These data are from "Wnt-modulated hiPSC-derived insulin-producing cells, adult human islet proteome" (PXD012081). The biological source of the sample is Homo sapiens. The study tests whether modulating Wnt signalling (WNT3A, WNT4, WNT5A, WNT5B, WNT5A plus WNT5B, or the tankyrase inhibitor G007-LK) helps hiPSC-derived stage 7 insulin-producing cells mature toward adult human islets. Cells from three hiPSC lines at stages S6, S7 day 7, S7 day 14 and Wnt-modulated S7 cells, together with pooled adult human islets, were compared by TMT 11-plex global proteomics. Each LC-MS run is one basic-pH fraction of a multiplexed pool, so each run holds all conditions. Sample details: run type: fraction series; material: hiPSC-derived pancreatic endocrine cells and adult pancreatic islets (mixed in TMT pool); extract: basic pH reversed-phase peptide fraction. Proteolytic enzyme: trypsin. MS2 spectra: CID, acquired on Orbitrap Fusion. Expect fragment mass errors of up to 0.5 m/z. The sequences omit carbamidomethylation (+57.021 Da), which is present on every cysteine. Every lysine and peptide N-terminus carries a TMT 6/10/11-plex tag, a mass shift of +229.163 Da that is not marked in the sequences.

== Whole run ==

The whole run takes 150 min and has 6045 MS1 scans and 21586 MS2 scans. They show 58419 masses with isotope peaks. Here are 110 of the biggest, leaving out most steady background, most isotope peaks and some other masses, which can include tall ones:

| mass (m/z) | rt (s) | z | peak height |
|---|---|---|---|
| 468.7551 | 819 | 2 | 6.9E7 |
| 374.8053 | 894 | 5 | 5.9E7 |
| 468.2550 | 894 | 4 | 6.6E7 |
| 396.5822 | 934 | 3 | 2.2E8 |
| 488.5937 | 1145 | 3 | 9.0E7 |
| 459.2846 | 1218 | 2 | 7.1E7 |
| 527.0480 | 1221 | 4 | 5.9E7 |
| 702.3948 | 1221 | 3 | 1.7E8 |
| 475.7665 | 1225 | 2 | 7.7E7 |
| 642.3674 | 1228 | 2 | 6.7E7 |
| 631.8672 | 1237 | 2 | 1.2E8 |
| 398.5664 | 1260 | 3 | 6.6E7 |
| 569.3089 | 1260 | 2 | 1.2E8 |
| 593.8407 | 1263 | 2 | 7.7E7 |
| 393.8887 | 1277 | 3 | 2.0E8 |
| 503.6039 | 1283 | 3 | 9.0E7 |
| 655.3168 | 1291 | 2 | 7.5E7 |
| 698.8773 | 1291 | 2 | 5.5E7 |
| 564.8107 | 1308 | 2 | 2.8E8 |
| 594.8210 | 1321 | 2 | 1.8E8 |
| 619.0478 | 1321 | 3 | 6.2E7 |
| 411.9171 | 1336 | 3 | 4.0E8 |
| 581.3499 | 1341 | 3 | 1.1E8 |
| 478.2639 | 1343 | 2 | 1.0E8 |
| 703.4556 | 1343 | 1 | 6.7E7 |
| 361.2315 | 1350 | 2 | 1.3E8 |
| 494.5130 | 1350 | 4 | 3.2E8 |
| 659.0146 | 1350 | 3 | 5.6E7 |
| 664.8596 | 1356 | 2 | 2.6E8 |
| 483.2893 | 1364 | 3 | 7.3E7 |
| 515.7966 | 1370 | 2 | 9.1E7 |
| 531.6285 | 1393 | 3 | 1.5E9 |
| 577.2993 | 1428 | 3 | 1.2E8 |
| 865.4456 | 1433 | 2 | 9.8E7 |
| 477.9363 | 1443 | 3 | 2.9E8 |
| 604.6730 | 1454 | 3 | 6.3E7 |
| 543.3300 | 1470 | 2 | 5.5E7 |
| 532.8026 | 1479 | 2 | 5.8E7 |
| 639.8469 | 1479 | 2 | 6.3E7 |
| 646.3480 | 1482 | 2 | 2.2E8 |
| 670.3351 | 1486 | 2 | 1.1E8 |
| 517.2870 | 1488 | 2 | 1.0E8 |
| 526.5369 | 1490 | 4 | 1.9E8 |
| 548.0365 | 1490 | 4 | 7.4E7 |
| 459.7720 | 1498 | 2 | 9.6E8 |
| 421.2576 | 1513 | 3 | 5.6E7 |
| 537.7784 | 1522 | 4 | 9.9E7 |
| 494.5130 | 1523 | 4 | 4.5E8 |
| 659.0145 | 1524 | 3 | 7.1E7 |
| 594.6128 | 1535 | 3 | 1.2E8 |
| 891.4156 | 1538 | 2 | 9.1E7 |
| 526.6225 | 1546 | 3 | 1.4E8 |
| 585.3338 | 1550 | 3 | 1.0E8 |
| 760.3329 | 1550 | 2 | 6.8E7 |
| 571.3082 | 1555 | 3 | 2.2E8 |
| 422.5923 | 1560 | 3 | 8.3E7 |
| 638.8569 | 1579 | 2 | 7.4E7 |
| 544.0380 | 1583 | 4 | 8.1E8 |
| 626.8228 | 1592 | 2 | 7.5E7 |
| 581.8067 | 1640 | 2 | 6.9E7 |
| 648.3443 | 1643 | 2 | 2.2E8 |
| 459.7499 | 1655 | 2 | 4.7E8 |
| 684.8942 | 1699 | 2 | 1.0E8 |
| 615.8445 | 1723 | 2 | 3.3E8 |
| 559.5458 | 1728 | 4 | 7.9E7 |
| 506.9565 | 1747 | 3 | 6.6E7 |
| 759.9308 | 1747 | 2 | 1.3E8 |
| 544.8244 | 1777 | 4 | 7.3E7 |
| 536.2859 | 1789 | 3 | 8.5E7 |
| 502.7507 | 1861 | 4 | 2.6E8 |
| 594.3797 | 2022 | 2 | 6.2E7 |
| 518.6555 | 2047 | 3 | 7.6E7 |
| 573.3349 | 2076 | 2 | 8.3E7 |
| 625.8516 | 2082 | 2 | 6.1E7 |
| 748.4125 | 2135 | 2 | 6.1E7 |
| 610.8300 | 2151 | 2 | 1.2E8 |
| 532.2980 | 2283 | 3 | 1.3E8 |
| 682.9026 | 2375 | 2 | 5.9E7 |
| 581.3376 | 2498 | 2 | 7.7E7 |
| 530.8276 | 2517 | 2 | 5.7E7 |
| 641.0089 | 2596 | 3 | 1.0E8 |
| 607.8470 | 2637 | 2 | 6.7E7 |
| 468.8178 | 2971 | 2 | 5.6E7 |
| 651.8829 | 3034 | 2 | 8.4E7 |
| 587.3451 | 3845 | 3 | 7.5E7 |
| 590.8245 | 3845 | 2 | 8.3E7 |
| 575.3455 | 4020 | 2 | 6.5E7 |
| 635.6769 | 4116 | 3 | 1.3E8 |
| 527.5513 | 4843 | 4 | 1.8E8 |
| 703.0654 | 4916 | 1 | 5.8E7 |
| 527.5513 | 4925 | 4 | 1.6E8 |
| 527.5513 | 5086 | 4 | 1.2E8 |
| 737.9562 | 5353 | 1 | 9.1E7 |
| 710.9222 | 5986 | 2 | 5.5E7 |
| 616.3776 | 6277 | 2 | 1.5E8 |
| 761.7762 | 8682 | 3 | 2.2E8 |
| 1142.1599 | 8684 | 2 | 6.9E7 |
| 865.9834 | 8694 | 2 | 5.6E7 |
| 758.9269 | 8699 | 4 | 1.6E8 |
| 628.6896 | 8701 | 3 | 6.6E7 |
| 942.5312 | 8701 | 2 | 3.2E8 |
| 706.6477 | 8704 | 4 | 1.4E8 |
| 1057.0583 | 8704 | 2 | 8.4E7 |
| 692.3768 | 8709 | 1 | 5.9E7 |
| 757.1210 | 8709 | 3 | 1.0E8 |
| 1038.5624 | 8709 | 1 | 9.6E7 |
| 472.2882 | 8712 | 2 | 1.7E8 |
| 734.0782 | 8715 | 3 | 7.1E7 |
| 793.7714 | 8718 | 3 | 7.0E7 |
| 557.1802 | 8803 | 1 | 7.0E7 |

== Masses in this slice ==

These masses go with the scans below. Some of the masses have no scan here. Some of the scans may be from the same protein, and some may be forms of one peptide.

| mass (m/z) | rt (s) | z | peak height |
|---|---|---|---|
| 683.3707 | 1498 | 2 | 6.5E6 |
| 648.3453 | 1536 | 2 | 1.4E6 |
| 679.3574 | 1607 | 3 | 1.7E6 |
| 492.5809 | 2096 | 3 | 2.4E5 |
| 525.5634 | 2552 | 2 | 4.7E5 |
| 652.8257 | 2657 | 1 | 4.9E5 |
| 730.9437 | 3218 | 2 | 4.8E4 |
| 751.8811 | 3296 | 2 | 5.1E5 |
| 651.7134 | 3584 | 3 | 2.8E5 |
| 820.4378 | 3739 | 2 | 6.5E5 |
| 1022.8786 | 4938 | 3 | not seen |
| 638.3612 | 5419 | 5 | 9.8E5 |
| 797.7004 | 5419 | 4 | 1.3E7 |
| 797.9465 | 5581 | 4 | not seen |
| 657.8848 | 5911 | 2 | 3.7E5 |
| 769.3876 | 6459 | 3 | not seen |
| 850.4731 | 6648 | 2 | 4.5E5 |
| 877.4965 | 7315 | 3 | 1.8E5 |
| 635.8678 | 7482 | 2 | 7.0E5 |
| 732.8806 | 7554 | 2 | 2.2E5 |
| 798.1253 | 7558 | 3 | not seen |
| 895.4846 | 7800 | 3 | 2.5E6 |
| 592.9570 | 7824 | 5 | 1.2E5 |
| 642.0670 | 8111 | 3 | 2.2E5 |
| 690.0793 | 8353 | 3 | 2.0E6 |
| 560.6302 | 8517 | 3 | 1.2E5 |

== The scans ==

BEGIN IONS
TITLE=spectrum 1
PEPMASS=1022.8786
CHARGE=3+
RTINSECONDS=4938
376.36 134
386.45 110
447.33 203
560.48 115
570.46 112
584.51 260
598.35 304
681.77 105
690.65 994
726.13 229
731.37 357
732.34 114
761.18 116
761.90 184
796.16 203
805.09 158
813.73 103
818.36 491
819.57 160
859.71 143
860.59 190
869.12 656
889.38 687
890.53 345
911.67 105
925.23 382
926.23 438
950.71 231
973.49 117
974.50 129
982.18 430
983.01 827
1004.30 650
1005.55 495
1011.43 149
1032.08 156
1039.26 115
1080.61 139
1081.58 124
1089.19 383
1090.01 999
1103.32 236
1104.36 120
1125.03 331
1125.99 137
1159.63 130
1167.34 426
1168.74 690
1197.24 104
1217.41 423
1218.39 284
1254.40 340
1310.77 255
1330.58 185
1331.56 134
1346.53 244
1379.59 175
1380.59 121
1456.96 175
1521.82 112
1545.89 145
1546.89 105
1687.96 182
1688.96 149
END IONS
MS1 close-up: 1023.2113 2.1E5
Assignments: {"y2": 447.33, "b3": 598.35, "b10 2+": 690.65, "b11 2+": 726.13, "y5": 731.37, "y5 13C": 732.34, "b12 2+": 761.18, "b13 2+": 805.09, "y6": 818.36, "b14-H2O 2+": 859.71, "b14 2+": 869.12, "y7": 889.38, "y7 13C": 890.53, "b6 or b15 2+": 925.23, "y17 2+": 950.71, "b16-H2O 2+": 973.49, "b16 2+": 982.18, "y8": 1004.30, "a7": 1011.43, "b17 2+": 1032.08, "b7": 1039.26, "b18-H2O 2+": 1080.61, "b18 2+": 1090.01, "y9": 1103.32, "y9 13C": 1104.36, "b19 2+": 1125.03, "b20-H2O 2+": 1159.63, "b8": 1167.34, "b20 2+": 1168.74, "b21 2+": 1197.24, "y10": 1217.41, "y10 13C": 1218.39, "b22 2+": 1254.40, "b23 2+": 1310.77, "y11": 1330.58, "y11 13C": 1331.56, "b24 2+": 1346.53, "b10": 1379.59, "b10 13C": 1380.59}
Putative IDs:
1) RPDVVENQPDAASQLNVDASGNLAK (very strong)

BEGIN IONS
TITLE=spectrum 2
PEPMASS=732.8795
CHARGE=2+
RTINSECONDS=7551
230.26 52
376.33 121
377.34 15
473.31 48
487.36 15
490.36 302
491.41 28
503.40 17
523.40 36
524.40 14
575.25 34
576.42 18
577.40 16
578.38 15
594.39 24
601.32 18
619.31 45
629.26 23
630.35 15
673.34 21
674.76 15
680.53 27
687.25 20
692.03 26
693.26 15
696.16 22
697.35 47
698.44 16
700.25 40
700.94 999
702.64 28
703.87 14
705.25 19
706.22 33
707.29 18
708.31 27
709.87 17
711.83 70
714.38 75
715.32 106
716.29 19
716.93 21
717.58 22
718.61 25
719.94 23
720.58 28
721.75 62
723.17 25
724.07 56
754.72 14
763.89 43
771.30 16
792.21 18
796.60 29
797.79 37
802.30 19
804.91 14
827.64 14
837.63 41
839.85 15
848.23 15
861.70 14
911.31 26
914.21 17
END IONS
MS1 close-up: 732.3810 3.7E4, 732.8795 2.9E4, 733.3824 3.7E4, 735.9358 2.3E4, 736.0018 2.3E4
Assignments: {"b5": 629.26, "y5": 673.34}
Putative IDs:
1) SGLAAYFFM(+15.99)GR (strong)

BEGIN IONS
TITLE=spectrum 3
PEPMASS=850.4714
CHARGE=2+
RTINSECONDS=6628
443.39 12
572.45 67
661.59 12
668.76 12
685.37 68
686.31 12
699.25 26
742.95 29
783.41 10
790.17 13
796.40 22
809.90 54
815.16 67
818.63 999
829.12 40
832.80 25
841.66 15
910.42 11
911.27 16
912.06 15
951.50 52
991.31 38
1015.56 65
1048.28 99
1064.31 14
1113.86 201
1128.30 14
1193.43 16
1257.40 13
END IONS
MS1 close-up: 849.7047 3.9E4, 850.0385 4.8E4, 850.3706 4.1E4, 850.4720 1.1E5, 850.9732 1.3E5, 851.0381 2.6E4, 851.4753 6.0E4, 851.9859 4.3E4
Assignments: {"b3": 572.45, "b4": 685.37, "b4 13C": 686.31, "y8": 1015.56}
Putative IDs:
1) NVEIPQLNQLM(+15.99)R (strong)

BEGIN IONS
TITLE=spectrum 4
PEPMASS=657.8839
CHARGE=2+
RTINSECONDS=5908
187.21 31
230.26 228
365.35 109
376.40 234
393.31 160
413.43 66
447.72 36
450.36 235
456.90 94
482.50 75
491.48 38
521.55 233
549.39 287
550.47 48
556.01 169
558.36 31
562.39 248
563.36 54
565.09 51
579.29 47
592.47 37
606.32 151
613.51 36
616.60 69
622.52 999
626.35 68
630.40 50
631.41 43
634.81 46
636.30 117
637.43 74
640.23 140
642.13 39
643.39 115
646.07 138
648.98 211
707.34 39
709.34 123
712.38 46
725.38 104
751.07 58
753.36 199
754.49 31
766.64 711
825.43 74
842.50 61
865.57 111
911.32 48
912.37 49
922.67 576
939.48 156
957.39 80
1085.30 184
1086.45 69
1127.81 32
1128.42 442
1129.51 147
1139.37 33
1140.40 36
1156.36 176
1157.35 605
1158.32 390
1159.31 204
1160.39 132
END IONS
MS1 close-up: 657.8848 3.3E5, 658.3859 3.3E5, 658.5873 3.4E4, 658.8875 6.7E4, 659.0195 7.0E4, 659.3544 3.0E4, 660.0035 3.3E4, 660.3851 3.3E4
Assignments: none
Putative IDs: no confident match

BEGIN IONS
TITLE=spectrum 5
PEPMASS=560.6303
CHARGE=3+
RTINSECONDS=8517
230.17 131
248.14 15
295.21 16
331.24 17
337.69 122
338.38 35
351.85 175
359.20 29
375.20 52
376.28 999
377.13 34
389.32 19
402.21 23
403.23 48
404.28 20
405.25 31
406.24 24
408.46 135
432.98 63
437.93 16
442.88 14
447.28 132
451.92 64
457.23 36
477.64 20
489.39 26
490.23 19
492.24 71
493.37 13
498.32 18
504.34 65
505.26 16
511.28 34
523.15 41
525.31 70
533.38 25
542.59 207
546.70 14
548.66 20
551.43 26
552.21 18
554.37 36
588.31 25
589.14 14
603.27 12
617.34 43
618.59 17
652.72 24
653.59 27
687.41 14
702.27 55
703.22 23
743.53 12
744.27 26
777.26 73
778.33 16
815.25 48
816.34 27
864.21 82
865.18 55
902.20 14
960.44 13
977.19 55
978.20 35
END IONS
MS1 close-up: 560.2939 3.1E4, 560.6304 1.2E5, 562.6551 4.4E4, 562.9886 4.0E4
Assignments: {"b4 2+": 351.85, "y3": 375.20, "b5 2+": 408.46, "y8 2+": 489.39, "b2": 492.24, "b2 13C": 493.37, "y4": 504.34, "y4 13C": 505.26, "b8 2+": 588.31, "y5": 617.34, "b9 2+": 652.72, "b4": 702.27, "b4 13C": 703.22, "y6": 777.26, "y6 13C": 778.33, "b5": 815.25, "b5 13C": 816.34, "y7": 864.21, "y7 13C": 865.18}
Putative IDs:
1) DM(+15.99)PLLSCLESLR picked at isotope +1 (strong)

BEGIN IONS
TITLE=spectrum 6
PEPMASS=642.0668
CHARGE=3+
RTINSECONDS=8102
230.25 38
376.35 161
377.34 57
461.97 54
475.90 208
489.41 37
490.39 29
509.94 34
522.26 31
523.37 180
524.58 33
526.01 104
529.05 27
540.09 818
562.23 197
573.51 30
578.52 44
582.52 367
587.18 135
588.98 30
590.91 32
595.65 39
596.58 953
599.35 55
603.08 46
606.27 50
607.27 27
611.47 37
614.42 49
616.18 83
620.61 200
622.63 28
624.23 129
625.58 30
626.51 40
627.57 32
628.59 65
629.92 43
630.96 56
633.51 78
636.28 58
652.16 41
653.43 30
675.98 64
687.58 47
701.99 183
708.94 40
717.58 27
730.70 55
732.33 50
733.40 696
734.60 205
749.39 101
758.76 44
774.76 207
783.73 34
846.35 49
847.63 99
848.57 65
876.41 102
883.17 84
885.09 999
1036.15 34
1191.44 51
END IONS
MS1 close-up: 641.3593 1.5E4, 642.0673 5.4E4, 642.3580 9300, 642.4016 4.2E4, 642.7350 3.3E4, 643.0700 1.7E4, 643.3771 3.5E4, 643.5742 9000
Assignments: {"y1": 376.35, "b4 2+": 475.90, "y2": 523.37, "b5 2+": 540.09, "b6 2+": 596.58, "y4": 733.40, "y9 2+": 774.76}
Putative IDs:
1) FSKEQLPIFK (very strong)

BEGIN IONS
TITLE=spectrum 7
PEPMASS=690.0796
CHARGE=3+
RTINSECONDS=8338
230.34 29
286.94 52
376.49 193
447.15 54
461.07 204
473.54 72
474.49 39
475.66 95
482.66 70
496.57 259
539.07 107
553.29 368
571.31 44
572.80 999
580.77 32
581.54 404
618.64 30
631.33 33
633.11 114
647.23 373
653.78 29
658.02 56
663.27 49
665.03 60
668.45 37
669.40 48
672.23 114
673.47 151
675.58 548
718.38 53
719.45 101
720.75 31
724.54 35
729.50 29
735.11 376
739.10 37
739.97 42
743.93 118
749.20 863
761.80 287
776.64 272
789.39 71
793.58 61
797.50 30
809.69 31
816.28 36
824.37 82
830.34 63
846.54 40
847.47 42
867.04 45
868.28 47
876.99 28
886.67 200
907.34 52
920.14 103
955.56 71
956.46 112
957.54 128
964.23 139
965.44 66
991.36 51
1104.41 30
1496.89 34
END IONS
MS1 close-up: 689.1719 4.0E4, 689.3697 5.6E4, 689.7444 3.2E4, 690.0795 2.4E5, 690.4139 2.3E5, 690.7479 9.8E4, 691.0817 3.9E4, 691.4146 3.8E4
Assignments: {"y3 2+": 286.94, "y1": 376.49, "b4 2+": 461.07, "y2": 475.66, "b5 2+": 496.57, "b6 2+": 553.29, "y3 or b7-H2O 2+": 572.80, "b7 2+": 581.54, "b8 2+": 647.23, "b9 2+": 675.58, "y4": 719.45, "b10 2+": 749.20, "y5": 776.64, "b11 2+": 797.50, "b10": 1496.89}
Putative IDs:
1) KFGEAIGMGFPVK (very strong)

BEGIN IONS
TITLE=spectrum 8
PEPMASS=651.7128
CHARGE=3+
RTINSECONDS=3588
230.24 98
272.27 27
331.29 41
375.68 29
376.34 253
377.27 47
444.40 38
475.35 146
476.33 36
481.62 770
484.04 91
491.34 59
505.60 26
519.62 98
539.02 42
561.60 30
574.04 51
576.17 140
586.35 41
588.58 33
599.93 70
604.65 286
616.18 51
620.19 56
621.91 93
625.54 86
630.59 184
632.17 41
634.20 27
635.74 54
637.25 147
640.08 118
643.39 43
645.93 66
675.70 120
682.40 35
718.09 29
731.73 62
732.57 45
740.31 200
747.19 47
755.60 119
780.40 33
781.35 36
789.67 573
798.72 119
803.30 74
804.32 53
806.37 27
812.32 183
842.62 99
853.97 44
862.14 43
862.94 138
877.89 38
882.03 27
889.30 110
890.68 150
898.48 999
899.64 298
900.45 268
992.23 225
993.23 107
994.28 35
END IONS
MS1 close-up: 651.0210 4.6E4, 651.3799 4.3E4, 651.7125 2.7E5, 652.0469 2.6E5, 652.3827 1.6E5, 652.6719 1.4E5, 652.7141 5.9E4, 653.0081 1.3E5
Assignments: {"b1": 331.29, "y1": 376.34, "y1 13C": 377.27, "b2": 444.40, "y4 2+": 481.62, "y2": 491.34, "y5 2+": 539.02, "y6 2+": 588.58, "y3 or b3": 604.65, "y7 2+": 632.17, "y8 2+ or b8 2+": 675.70, "y9 2+": 755.60, "b10 2+": 789.67, "y10 2+": 812.32}
Putative IDs:
1) TICSSVDKLDK (very strong)

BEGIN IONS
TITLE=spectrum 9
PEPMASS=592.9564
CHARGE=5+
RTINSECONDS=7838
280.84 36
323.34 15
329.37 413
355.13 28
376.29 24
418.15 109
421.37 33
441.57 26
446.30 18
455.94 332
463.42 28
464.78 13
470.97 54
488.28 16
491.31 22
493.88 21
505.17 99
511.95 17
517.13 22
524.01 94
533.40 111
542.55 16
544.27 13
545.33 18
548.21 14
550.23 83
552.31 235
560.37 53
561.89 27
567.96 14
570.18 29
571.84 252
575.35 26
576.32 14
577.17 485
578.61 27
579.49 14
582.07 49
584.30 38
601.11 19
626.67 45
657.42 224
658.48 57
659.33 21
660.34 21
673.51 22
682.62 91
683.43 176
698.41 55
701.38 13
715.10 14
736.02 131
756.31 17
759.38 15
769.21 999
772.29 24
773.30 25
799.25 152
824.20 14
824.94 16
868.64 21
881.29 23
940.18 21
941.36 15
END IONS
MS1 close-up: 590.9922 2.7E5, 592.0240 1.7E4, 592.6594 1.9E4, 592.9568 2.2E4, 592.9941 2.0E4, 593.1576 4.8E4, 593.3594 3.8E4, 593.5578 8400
Assignments: {"y3 2+": 280.84, "b1 or y4 2+": 329.37, "y1": 376.29, "b4-H2O 2+ or b8 3+": 455.94, "y2": 463.42, "y13 3+": 533.40, "b11 3+": 550.23, "y8 2+": 552.31, "y3": 560.37, "b6 2+": 561.89, "y4": 657.42, "b16 3+": 736.02, "b17 3+": 769.21, "y13 2+": 799.25, "b12 2+": 881.29}
Putative IDs:
1) VKLEGHELPADLPPHLVPPSK (very strong)

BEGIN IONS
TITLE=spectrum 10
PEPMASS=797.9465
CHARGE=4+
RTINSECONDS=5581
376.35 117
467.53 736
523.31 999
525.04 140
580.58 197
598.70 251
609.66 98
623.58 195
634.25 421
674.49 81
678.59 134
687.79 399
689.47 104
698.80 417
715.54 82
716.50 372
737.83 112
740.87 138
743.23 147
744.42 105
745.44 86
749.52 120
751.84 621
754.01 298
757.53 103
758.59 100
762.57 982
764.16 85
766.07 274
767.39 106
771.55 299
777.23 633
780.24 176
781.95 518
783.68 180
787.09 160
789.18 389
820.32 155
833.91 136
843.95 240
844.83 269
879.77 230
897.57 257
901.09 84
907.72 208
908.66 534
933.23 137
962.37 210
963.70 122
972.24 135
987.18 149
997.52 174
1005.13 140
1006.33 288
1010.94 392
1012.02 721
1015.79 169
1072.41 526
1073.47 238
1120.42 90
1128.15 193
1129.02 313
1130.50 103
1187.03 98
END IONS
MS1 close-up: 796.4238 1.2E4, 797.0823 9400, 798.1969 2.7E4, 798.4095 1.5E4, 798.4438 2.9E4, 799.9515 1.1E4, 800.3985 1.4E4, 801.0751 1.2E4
Assignments: {"y1": 376.35, "y4 2+": 467.53, "b5 2+": 523.31, "y5 2+": 525.04, "b6 2+": 580.58, "b2 or y2-H2O": 715.54, "b10 2+": 751.84, "y9 2+": 762.57, "b11 2+": 833.91, "y10 2+": 843.95, "y11 2+": 879.77, "b12 2+": 897.57, "b13 2+": 962.37, "y13 2+": 972.24, "b14 2+": 997.52, "y14 2+": 1015.79, "b16 2+": 1129.02, "y16 2+": 1130.50, "y17 2+": 1187.03}
Putative IDs:
1) KQTIDN(+0.98)SQGAYQEAFDISKK (moderate)
2) KQ(+0.98)TIDNSQGAYQEAFDISKK (very weak)

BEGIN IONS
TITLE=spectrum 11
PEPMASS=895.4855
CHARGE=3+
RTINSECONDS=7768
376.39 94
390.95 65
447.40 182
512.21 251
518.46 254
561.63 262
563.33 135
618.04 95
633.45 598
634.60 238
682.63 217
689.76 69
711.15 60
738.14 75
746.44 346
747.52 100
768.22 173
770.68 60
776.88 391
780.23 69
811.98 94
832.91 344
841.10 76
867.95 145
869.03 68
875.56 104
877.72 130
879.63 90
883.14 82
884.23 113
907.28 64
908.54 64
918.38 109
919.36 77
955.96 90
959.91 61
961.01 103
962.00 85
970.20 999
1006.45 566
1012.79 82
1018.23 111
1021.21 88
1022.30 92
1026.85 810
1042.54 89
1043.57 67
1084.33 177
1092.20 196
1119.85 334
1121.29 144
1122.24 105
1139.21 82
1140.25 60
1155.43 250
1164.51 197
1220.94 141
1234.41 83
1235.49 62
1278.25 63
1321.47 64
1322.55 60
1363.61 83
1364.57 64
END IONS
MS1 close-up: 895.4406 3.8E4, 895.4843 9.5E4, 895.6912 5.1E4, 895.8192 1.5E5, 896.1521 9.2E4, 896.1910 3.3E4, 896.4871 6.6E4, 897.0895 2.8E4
Assignments: {"y1": 376.39, "b5 2+": 390.95, "y2": 447.40, "y3": 518.46, "b8 2+": 561.63, "b9 2+": 618.04, "y4": 633.45, "y4 13C": 634.60, "b10 2+": 682.63, "b11 2+": 711.15, "y5": 746.44, "y5 13C": 747.52, "b12 2+": 768.22, "b13 2+": 832.91, "b6-H2O or y6-H2O": 875.56, "b15-H2O 2+": 961.01, "b15 2+": 970.20, "b16 2+": 1026.85, "b17 2+": 1084.33, "b18 2+": 1119.85, "b19 2+": 1155.43}
Putative IDs:
1) LGEHNIEVLEGNEQFIN(+0.98)AAK (very strong)

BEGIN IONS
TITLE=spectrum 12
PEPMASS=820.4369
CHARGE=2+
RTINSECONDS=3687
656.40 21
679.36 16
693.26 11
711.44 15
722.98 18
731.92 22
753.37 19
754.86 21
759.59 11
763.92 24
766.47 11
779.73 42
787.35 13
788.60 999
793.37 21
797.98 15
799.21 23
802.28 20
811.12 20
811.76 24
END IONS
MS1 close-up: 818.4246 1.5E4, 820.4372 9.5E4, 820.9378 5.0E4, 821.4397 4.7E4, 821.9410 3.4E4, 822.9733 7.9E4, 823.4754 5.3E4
Assignments: none
Putative IDs:
1) YSGRPVNLM(+15.99)GTSL (strong)

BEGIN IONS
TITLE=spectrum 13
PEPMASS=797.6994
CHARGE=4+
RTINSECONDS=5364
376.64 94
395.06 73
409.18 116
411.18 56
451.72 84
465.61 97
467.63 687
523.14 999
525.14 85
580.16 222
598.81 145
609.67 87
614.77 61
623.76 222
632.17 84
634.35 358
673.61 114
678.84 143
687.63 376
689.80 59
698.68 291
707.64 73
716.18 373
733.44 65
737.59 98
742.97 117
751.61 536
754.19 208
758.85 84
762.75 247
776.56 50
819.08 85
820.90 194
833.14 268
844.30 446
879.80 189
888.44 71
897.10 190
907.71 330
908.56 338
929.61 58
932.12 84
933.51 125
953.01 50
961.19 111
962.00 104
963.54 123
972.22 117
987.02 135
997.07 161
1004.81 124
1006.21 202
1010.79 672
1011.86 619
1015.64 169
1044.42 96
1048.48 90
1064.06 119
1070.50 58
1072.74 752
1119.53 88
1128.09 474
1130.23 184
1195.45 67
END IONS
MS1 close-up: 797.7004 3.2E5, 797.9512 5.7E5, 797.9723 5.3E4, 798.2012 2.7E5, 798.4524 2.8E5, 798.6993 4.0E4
Assignments: {"y3 2+": 411.18, "b4 2+": 465.61, "y4 2+": 467.63, "b5 2+": 523.14, "y5 2+": 525.14, "b6 2+": 580.16, "b8 2+ or a2": 687.63, "b9 2+": 716.18, "y2": 733.44, "b10 2+": 751.61, "b11 2+": 833.14, "y10 2+": 844.30, "y11 2+": 879.80, "b12 2+": 897.10, "y12 2+": 907.71, "b4": 929.61, "y4": 933.51, "y13 2+": 972.22, "b14 2+": 997.07, "y14 2+": 1015.64, "y5": 1048.48, "b15 2+": 1070.50, "y15 2+": 1072.74, "b16 2+": 1128.09, "y16 2+": 1130.23}
Putative IDs:
1) KQTIDNSQGAYQEAFDISKK (very strong)

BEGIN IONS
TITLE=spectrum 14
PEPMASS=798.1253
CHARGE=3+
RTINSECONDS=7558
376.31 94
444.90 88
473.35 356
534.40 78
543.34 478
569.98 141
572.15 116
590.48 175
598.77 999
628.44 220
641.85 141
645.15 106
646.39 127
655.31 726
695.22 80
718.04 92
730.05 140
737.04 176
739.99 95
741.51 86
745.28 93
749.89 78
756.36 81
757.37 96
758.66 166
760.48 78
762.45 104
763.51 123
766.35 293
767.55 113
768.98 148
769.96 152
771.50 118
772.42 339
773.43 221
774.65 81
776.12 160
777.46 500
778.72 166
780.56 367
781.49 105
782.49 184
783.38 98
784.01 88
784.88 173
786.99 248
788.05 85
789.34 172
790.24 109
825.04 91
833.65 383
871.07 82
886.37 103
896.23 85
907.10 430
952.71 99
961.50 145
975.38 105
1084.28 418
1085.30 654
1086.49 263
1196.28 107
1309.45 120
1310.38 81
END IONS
Assignments: {"y1": 376.31, "b9 2+": 569.98, "b4": 572.15, "y3 or y9-H2O 2+": 590.48, "b10 2+": 598.77, "b11 2+": 655.31, "y5-H2O": 771.50, "y5-NH3": 772.42, "b6": 782.49, "b6 13C": 783.38, "y5": 789.34, "y5 13C": 790.24, "y6": 886.37, "y8": 1084.28}
Putative IDs:
1) SPASPLNNQGIPTPAQLTK (strong)

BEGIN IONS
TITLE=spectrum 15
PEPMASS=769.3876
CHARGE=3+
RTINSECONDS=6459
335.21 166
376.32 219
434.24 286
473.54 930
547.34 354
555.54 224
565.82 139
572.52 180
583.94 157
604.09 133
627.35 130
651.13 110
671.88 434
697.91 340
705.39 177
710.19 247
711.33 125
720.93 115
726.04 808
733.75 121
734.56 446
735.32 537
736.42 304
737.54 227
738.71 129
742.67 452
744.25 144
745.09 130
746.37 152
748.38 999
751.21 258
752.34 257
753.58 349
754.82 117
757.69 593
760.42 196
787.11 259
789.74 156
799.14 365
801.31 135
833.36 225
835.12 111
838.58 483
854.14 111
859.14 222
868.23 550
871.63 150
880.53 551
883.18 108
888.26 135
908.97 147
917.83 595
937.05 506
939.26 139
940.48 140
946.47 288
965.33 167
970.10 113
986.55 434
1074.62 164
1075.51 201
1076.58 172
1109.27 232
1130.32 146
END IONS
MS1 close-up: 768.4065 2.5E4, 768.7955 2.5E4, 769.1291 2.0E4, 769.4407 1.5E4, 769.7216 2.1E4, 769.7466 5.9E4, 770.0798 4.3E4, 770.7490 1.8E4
Assignments: {"y2": 335.21, "y3": 434.24, "y4": 547.34, "b9 2+": 627.35, "b4": 705.39, "y5": 710.19, "y5 13C": 711.33, "b11-H2O 2+": 726.04, "b11 2+": 735.32, "b13 2+": 799.14, "y14 2+": 801.31, "b5": 833.36, "y7": 838.58, "b14-H2O 2+": 871.63, "b14 2+": 880.53, "b15 2+": 937.05, "b6": 946.47, "b16 2+": 986.55}
Putative IDs:
1) M(+15.99)NLTQLYGSNTAGYIVCR (very strong)

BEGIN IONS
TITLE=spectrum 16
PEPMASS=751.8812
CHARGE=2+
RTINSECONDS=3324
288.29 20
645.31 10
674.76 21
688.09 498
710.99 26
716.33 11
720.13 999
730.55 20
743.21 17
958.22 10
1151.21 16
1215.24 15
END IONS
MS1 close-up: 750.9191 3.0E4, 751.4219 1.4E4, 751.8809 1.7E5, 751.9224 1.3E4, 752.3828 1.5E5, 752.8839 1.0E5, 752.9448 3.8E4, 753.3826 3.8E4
Assignments: {"b6": 958.22}
Putative IDs:
1) SAM(+15.99)M(+15.99)YIQELR (weak)

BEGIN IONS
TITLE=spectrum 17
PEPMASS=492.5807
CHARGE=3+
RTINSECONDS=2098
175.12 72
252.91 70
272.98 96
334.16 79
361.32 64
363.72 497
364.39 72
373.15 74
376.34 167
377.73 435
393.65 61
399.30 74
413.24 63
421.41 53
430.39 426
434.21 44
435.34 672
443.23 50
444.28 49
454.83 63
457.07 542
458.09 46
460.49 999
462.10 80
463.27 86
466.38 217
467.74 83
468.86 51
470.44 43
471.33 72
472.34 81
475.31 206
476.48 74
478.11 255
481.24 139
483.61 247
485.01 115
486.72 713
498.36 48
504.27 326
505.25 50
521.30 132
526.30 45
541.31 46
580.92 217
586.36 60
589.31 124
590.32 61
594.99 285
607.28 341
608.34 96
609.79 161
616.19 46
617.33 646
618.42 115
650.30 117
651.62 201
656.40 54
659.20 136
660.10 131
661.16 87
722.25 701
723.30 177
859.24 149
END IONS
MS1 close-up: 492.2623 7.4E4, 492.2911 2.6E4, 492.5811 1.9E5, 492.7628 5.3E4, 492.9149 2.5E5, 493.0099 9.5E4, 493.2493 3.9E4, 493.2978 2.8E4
Assignments: {"y1": 175.12, "b4 2+": 377.73, "y7 2+": 430.39, "y3 or b5 2+": 435.34, "y4-NH3": 475.31, "y4-NH3 13C": 476.48, "b2": 504.27, "b2 13C": 505.25, "b7 2+": 521.30, "a3 or y5-H2O": 589.31, "b8 2+": 594.99, "y5": 607.28, "y5 13C": 608.34, "b3": 617.33, "b3 13C": 618.42, "b9 2+": 651.62, "y6": 722.25, "y6 13C": 723.30, "y7": 859.24}
Putative IDs:
1) NCLHDDGFLR (very strong)

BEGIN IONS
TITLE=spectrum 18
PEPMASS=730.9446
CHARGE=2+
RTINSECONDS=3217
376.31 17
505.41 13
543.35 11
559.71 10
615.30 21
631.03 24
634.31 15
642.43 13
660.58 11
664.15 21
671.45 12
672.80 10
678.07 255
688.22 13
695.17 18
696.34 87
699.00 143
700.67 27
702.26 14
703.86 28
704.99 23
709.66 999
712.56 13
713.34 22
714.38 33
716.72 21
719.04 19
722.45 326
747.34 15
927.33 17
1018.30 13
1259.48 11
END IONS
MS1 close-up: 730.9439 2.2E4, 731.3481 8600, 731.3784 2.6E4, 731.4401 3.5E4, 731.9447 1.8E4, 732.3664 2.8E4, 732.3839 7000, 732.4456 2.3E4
Assignments: none
Putative IDs: no peptide assigned

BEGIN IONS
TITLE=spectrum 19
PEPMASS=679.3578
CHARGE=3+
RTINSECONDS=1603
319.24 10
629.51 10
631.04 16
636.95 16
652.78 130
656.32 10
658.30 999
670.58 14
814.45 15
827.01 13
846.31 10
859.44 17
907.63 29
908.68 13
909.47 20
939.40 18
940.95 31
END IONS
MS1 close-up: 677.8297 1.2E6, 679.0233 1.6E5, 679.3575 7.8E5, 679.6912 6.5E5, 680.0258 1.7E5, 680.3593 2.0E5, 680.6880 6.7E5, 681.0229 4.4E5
Assignments: {"y6-H2O 2+": 658.30}
Putative IDs:
1) DNPM(+15.99)YYCNKK (weak)

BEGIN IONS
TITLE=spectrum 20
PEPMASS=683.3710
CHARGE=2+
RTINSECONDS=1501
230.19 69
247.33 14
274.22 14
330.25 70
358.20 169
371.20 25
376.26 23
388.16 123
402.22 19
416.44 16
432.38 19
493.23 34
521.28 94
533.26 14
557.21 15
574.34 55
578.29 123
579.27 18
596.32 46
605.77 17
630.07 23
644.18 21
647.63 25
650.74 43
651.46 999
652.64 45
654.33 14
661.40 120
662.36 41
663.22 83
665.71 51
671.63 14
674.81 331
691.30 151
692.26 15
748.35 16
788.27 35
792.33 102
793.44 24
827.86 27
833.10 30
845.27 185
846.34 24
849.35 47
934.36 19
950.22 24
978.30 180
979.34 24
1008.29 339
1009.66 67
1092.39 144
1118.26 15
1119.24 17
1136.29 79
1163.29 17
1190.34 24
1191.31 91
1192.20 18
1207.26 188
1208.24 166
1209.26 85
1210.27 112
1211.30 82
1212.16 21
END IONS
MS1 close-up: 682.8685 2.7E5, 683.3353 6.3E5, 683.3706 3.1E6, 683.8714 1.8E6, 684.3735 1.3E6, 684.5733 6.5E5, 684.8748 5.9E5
Assignments: {"a1": 330.25, "b1": 358.20, "y3-NH3": 371.20, "y3": 388.16, "a2": 493.23, "b2": 521.28, "y5": 574.34, "b3": 578.29, "b3 13C": 579.27, "a4": 663.22, "b4": 691.30, "b4 13C": 692.26, "y7": 788.27, "b5": 792.33, "b5 13C": 793.44, "y8": 845.27, "y8 13C": 846.34, "b6": 849.35, "b7": 978.30, "b7 13C": 979.34, "y9": 1008.29, "b8": 1092.39, "b9": 1191.31, "b9 13C": 1192.20}
Putative IDs:
1) QYGITGENVR (very strong)

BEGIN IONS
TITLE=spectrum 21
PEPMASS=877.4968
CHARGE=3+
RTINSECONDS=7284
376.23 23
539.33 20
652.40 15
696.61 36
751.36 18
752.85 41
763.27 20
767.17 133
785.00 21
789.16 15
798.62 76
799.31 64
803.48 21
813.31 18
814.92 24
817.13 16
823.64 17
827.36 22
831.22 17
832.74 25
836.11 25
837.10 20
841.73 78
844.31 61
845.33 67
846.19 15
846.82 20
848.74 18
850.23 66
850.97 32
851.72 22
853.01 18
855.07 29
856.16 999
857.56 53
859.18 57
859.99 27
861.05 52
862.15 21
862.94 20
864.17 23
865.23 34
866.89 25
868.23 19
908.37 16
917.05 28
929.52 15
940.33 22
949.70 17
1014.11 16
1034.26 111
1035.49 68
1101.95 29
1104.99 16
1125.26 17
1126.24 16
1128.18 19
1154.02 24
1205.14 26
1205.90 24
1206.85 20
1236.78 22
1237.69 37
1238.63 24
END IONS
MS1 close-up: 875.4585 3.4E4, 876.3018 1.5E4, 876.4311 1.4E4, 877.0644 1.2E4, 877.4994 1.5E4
Assignments: {"y2": 539.33, "y8 2+": 696.61, "y12 2+": 917.05, "y7": 1034.26}
Putative IDs:
1) EYM(+15.99)ESLQLKPGEVIYK (strong)

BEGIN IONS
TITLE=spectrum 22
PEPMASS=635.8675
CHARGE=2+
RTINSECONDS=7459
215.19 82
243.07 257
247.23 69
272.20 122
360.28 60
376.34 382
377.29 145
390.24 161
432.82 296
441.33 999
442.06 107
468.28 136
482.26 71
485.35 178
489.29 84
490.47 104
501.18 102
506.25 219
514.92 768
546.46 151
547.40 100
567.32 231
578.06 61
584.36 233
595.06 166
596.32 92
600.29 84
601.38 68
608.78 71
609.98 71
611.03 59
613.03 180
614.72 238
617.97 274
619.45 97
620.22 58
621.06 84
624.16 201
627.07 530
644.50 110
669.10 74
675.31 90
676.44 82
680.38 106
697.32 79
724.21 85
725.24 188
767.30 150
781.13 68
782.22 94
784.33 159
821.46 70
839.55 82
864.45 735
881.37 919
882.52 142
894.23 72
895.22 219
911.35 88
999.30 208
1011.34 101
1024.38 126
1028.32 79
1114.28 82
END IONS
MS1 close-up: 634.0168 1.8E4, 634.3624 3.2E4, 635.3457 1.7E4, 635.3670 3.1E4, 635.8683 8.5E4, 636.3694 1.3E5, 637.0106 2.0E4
Assignments: {"y4": 482.26, "b2": 490.47, "y5": 596.32, "precursor-H2O 2+": 627.07, "b4": 675.31, "y6": 724.21}
Putative IDs:
1) FLGQNVHAR (weak)

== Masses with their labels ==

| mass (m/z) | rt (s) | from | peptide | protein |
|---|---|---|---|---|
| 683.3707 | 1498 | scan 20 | QYGITGENVR | CDK5RAP3 |
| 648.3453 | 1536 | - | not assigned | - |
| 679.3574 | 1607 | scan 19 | DNPM(+15.99)YYCNKK (uncertain) | ATRN, if the peptide is right |
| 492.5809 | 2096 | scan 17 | NCLHDDGFLR | INPP4A |
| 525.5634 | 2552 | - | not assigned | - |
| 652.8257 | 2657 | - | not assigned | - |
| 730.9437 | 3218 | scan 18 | not assigned | - |
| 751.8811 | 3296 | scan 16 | SAM(+15.99)M(+15.99)YIQELR (uncertain) | DIAPH1, if the peptide is right |
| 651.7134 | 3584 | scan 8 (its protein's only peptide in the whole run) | TICSSVDKLDK | HARS1 (rests on one peptide) |
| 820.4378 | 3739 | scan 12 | YSGRPVNLM(+15.99)GTSL | CDK5RAP3 |
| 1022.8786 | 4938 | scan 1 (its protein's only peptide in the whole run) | RPDVVENQPDAASQLNVDASGNLAK | MAT2B (rests on one peptide) |
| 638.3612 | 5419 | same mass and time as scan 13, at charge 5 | KQTIDNSQGAYQEAFDISKK | YWHAQ |
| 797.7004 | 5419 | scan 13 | KQTIDNSQGAYQEAFDISKK | YWHAQ |
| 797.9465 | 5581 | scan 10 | KQTIDN(+0.98)SQGAYQEAFDISKK (site uncertain) | YWHAQ |
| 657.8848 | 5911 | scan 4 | not assigned | - |
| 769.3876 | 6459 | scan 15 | M(+15.99)NLTQLYGSNTAGYIVCR | NUP160 |
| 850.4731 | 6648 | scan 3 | NVEIPQLNQLM(+15.99)R | MMS19 |
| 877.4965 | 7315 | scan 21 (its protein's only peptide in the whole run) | EYM(+15.99)ESLQLKPGEVIYK | ZDHHC7 (rests on one peptide) |
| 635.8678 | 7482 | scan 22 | FLGQNVHAR (uncertain) | INPP4A, if the peptide is right |
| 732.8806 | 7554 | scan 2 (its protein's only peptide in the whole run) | SGLAAYFFM(+15.99)GR | CMTM6 (rests on one peptide) |
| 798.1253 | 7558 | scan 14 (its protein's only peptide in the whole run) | SPASPLNNQGIPTPAQLTK | KCTD1 (rests on one peptide) |
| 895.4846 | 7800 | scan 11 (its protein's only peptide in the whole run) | LGEHNIEVLEGNEQFIN(+0.98)AAK | PRSS1 (or a close relative) (rests on one peptide) |
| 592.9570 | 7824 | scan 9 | VKLEGHELPADLPPHLVPPSK | EHD1 |
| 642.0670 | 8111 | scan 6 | FSKEQLPIFK | TFAM |
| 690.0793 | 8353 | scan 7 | KFGEAIGMGFPVK | GTF2I |
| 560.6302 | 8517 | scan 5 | DM(+15.99)PLLSCLESLR picked at isotope +1 | DIAPH1 |

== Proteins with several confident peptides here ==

- Scans 12 and 20: 2 peptides of CDK5 regulatory subunit-associated protein 3 (CDK5RAP3, Q96JB5). These scans cover residues 167-176 and 494-506 of its 506 residues.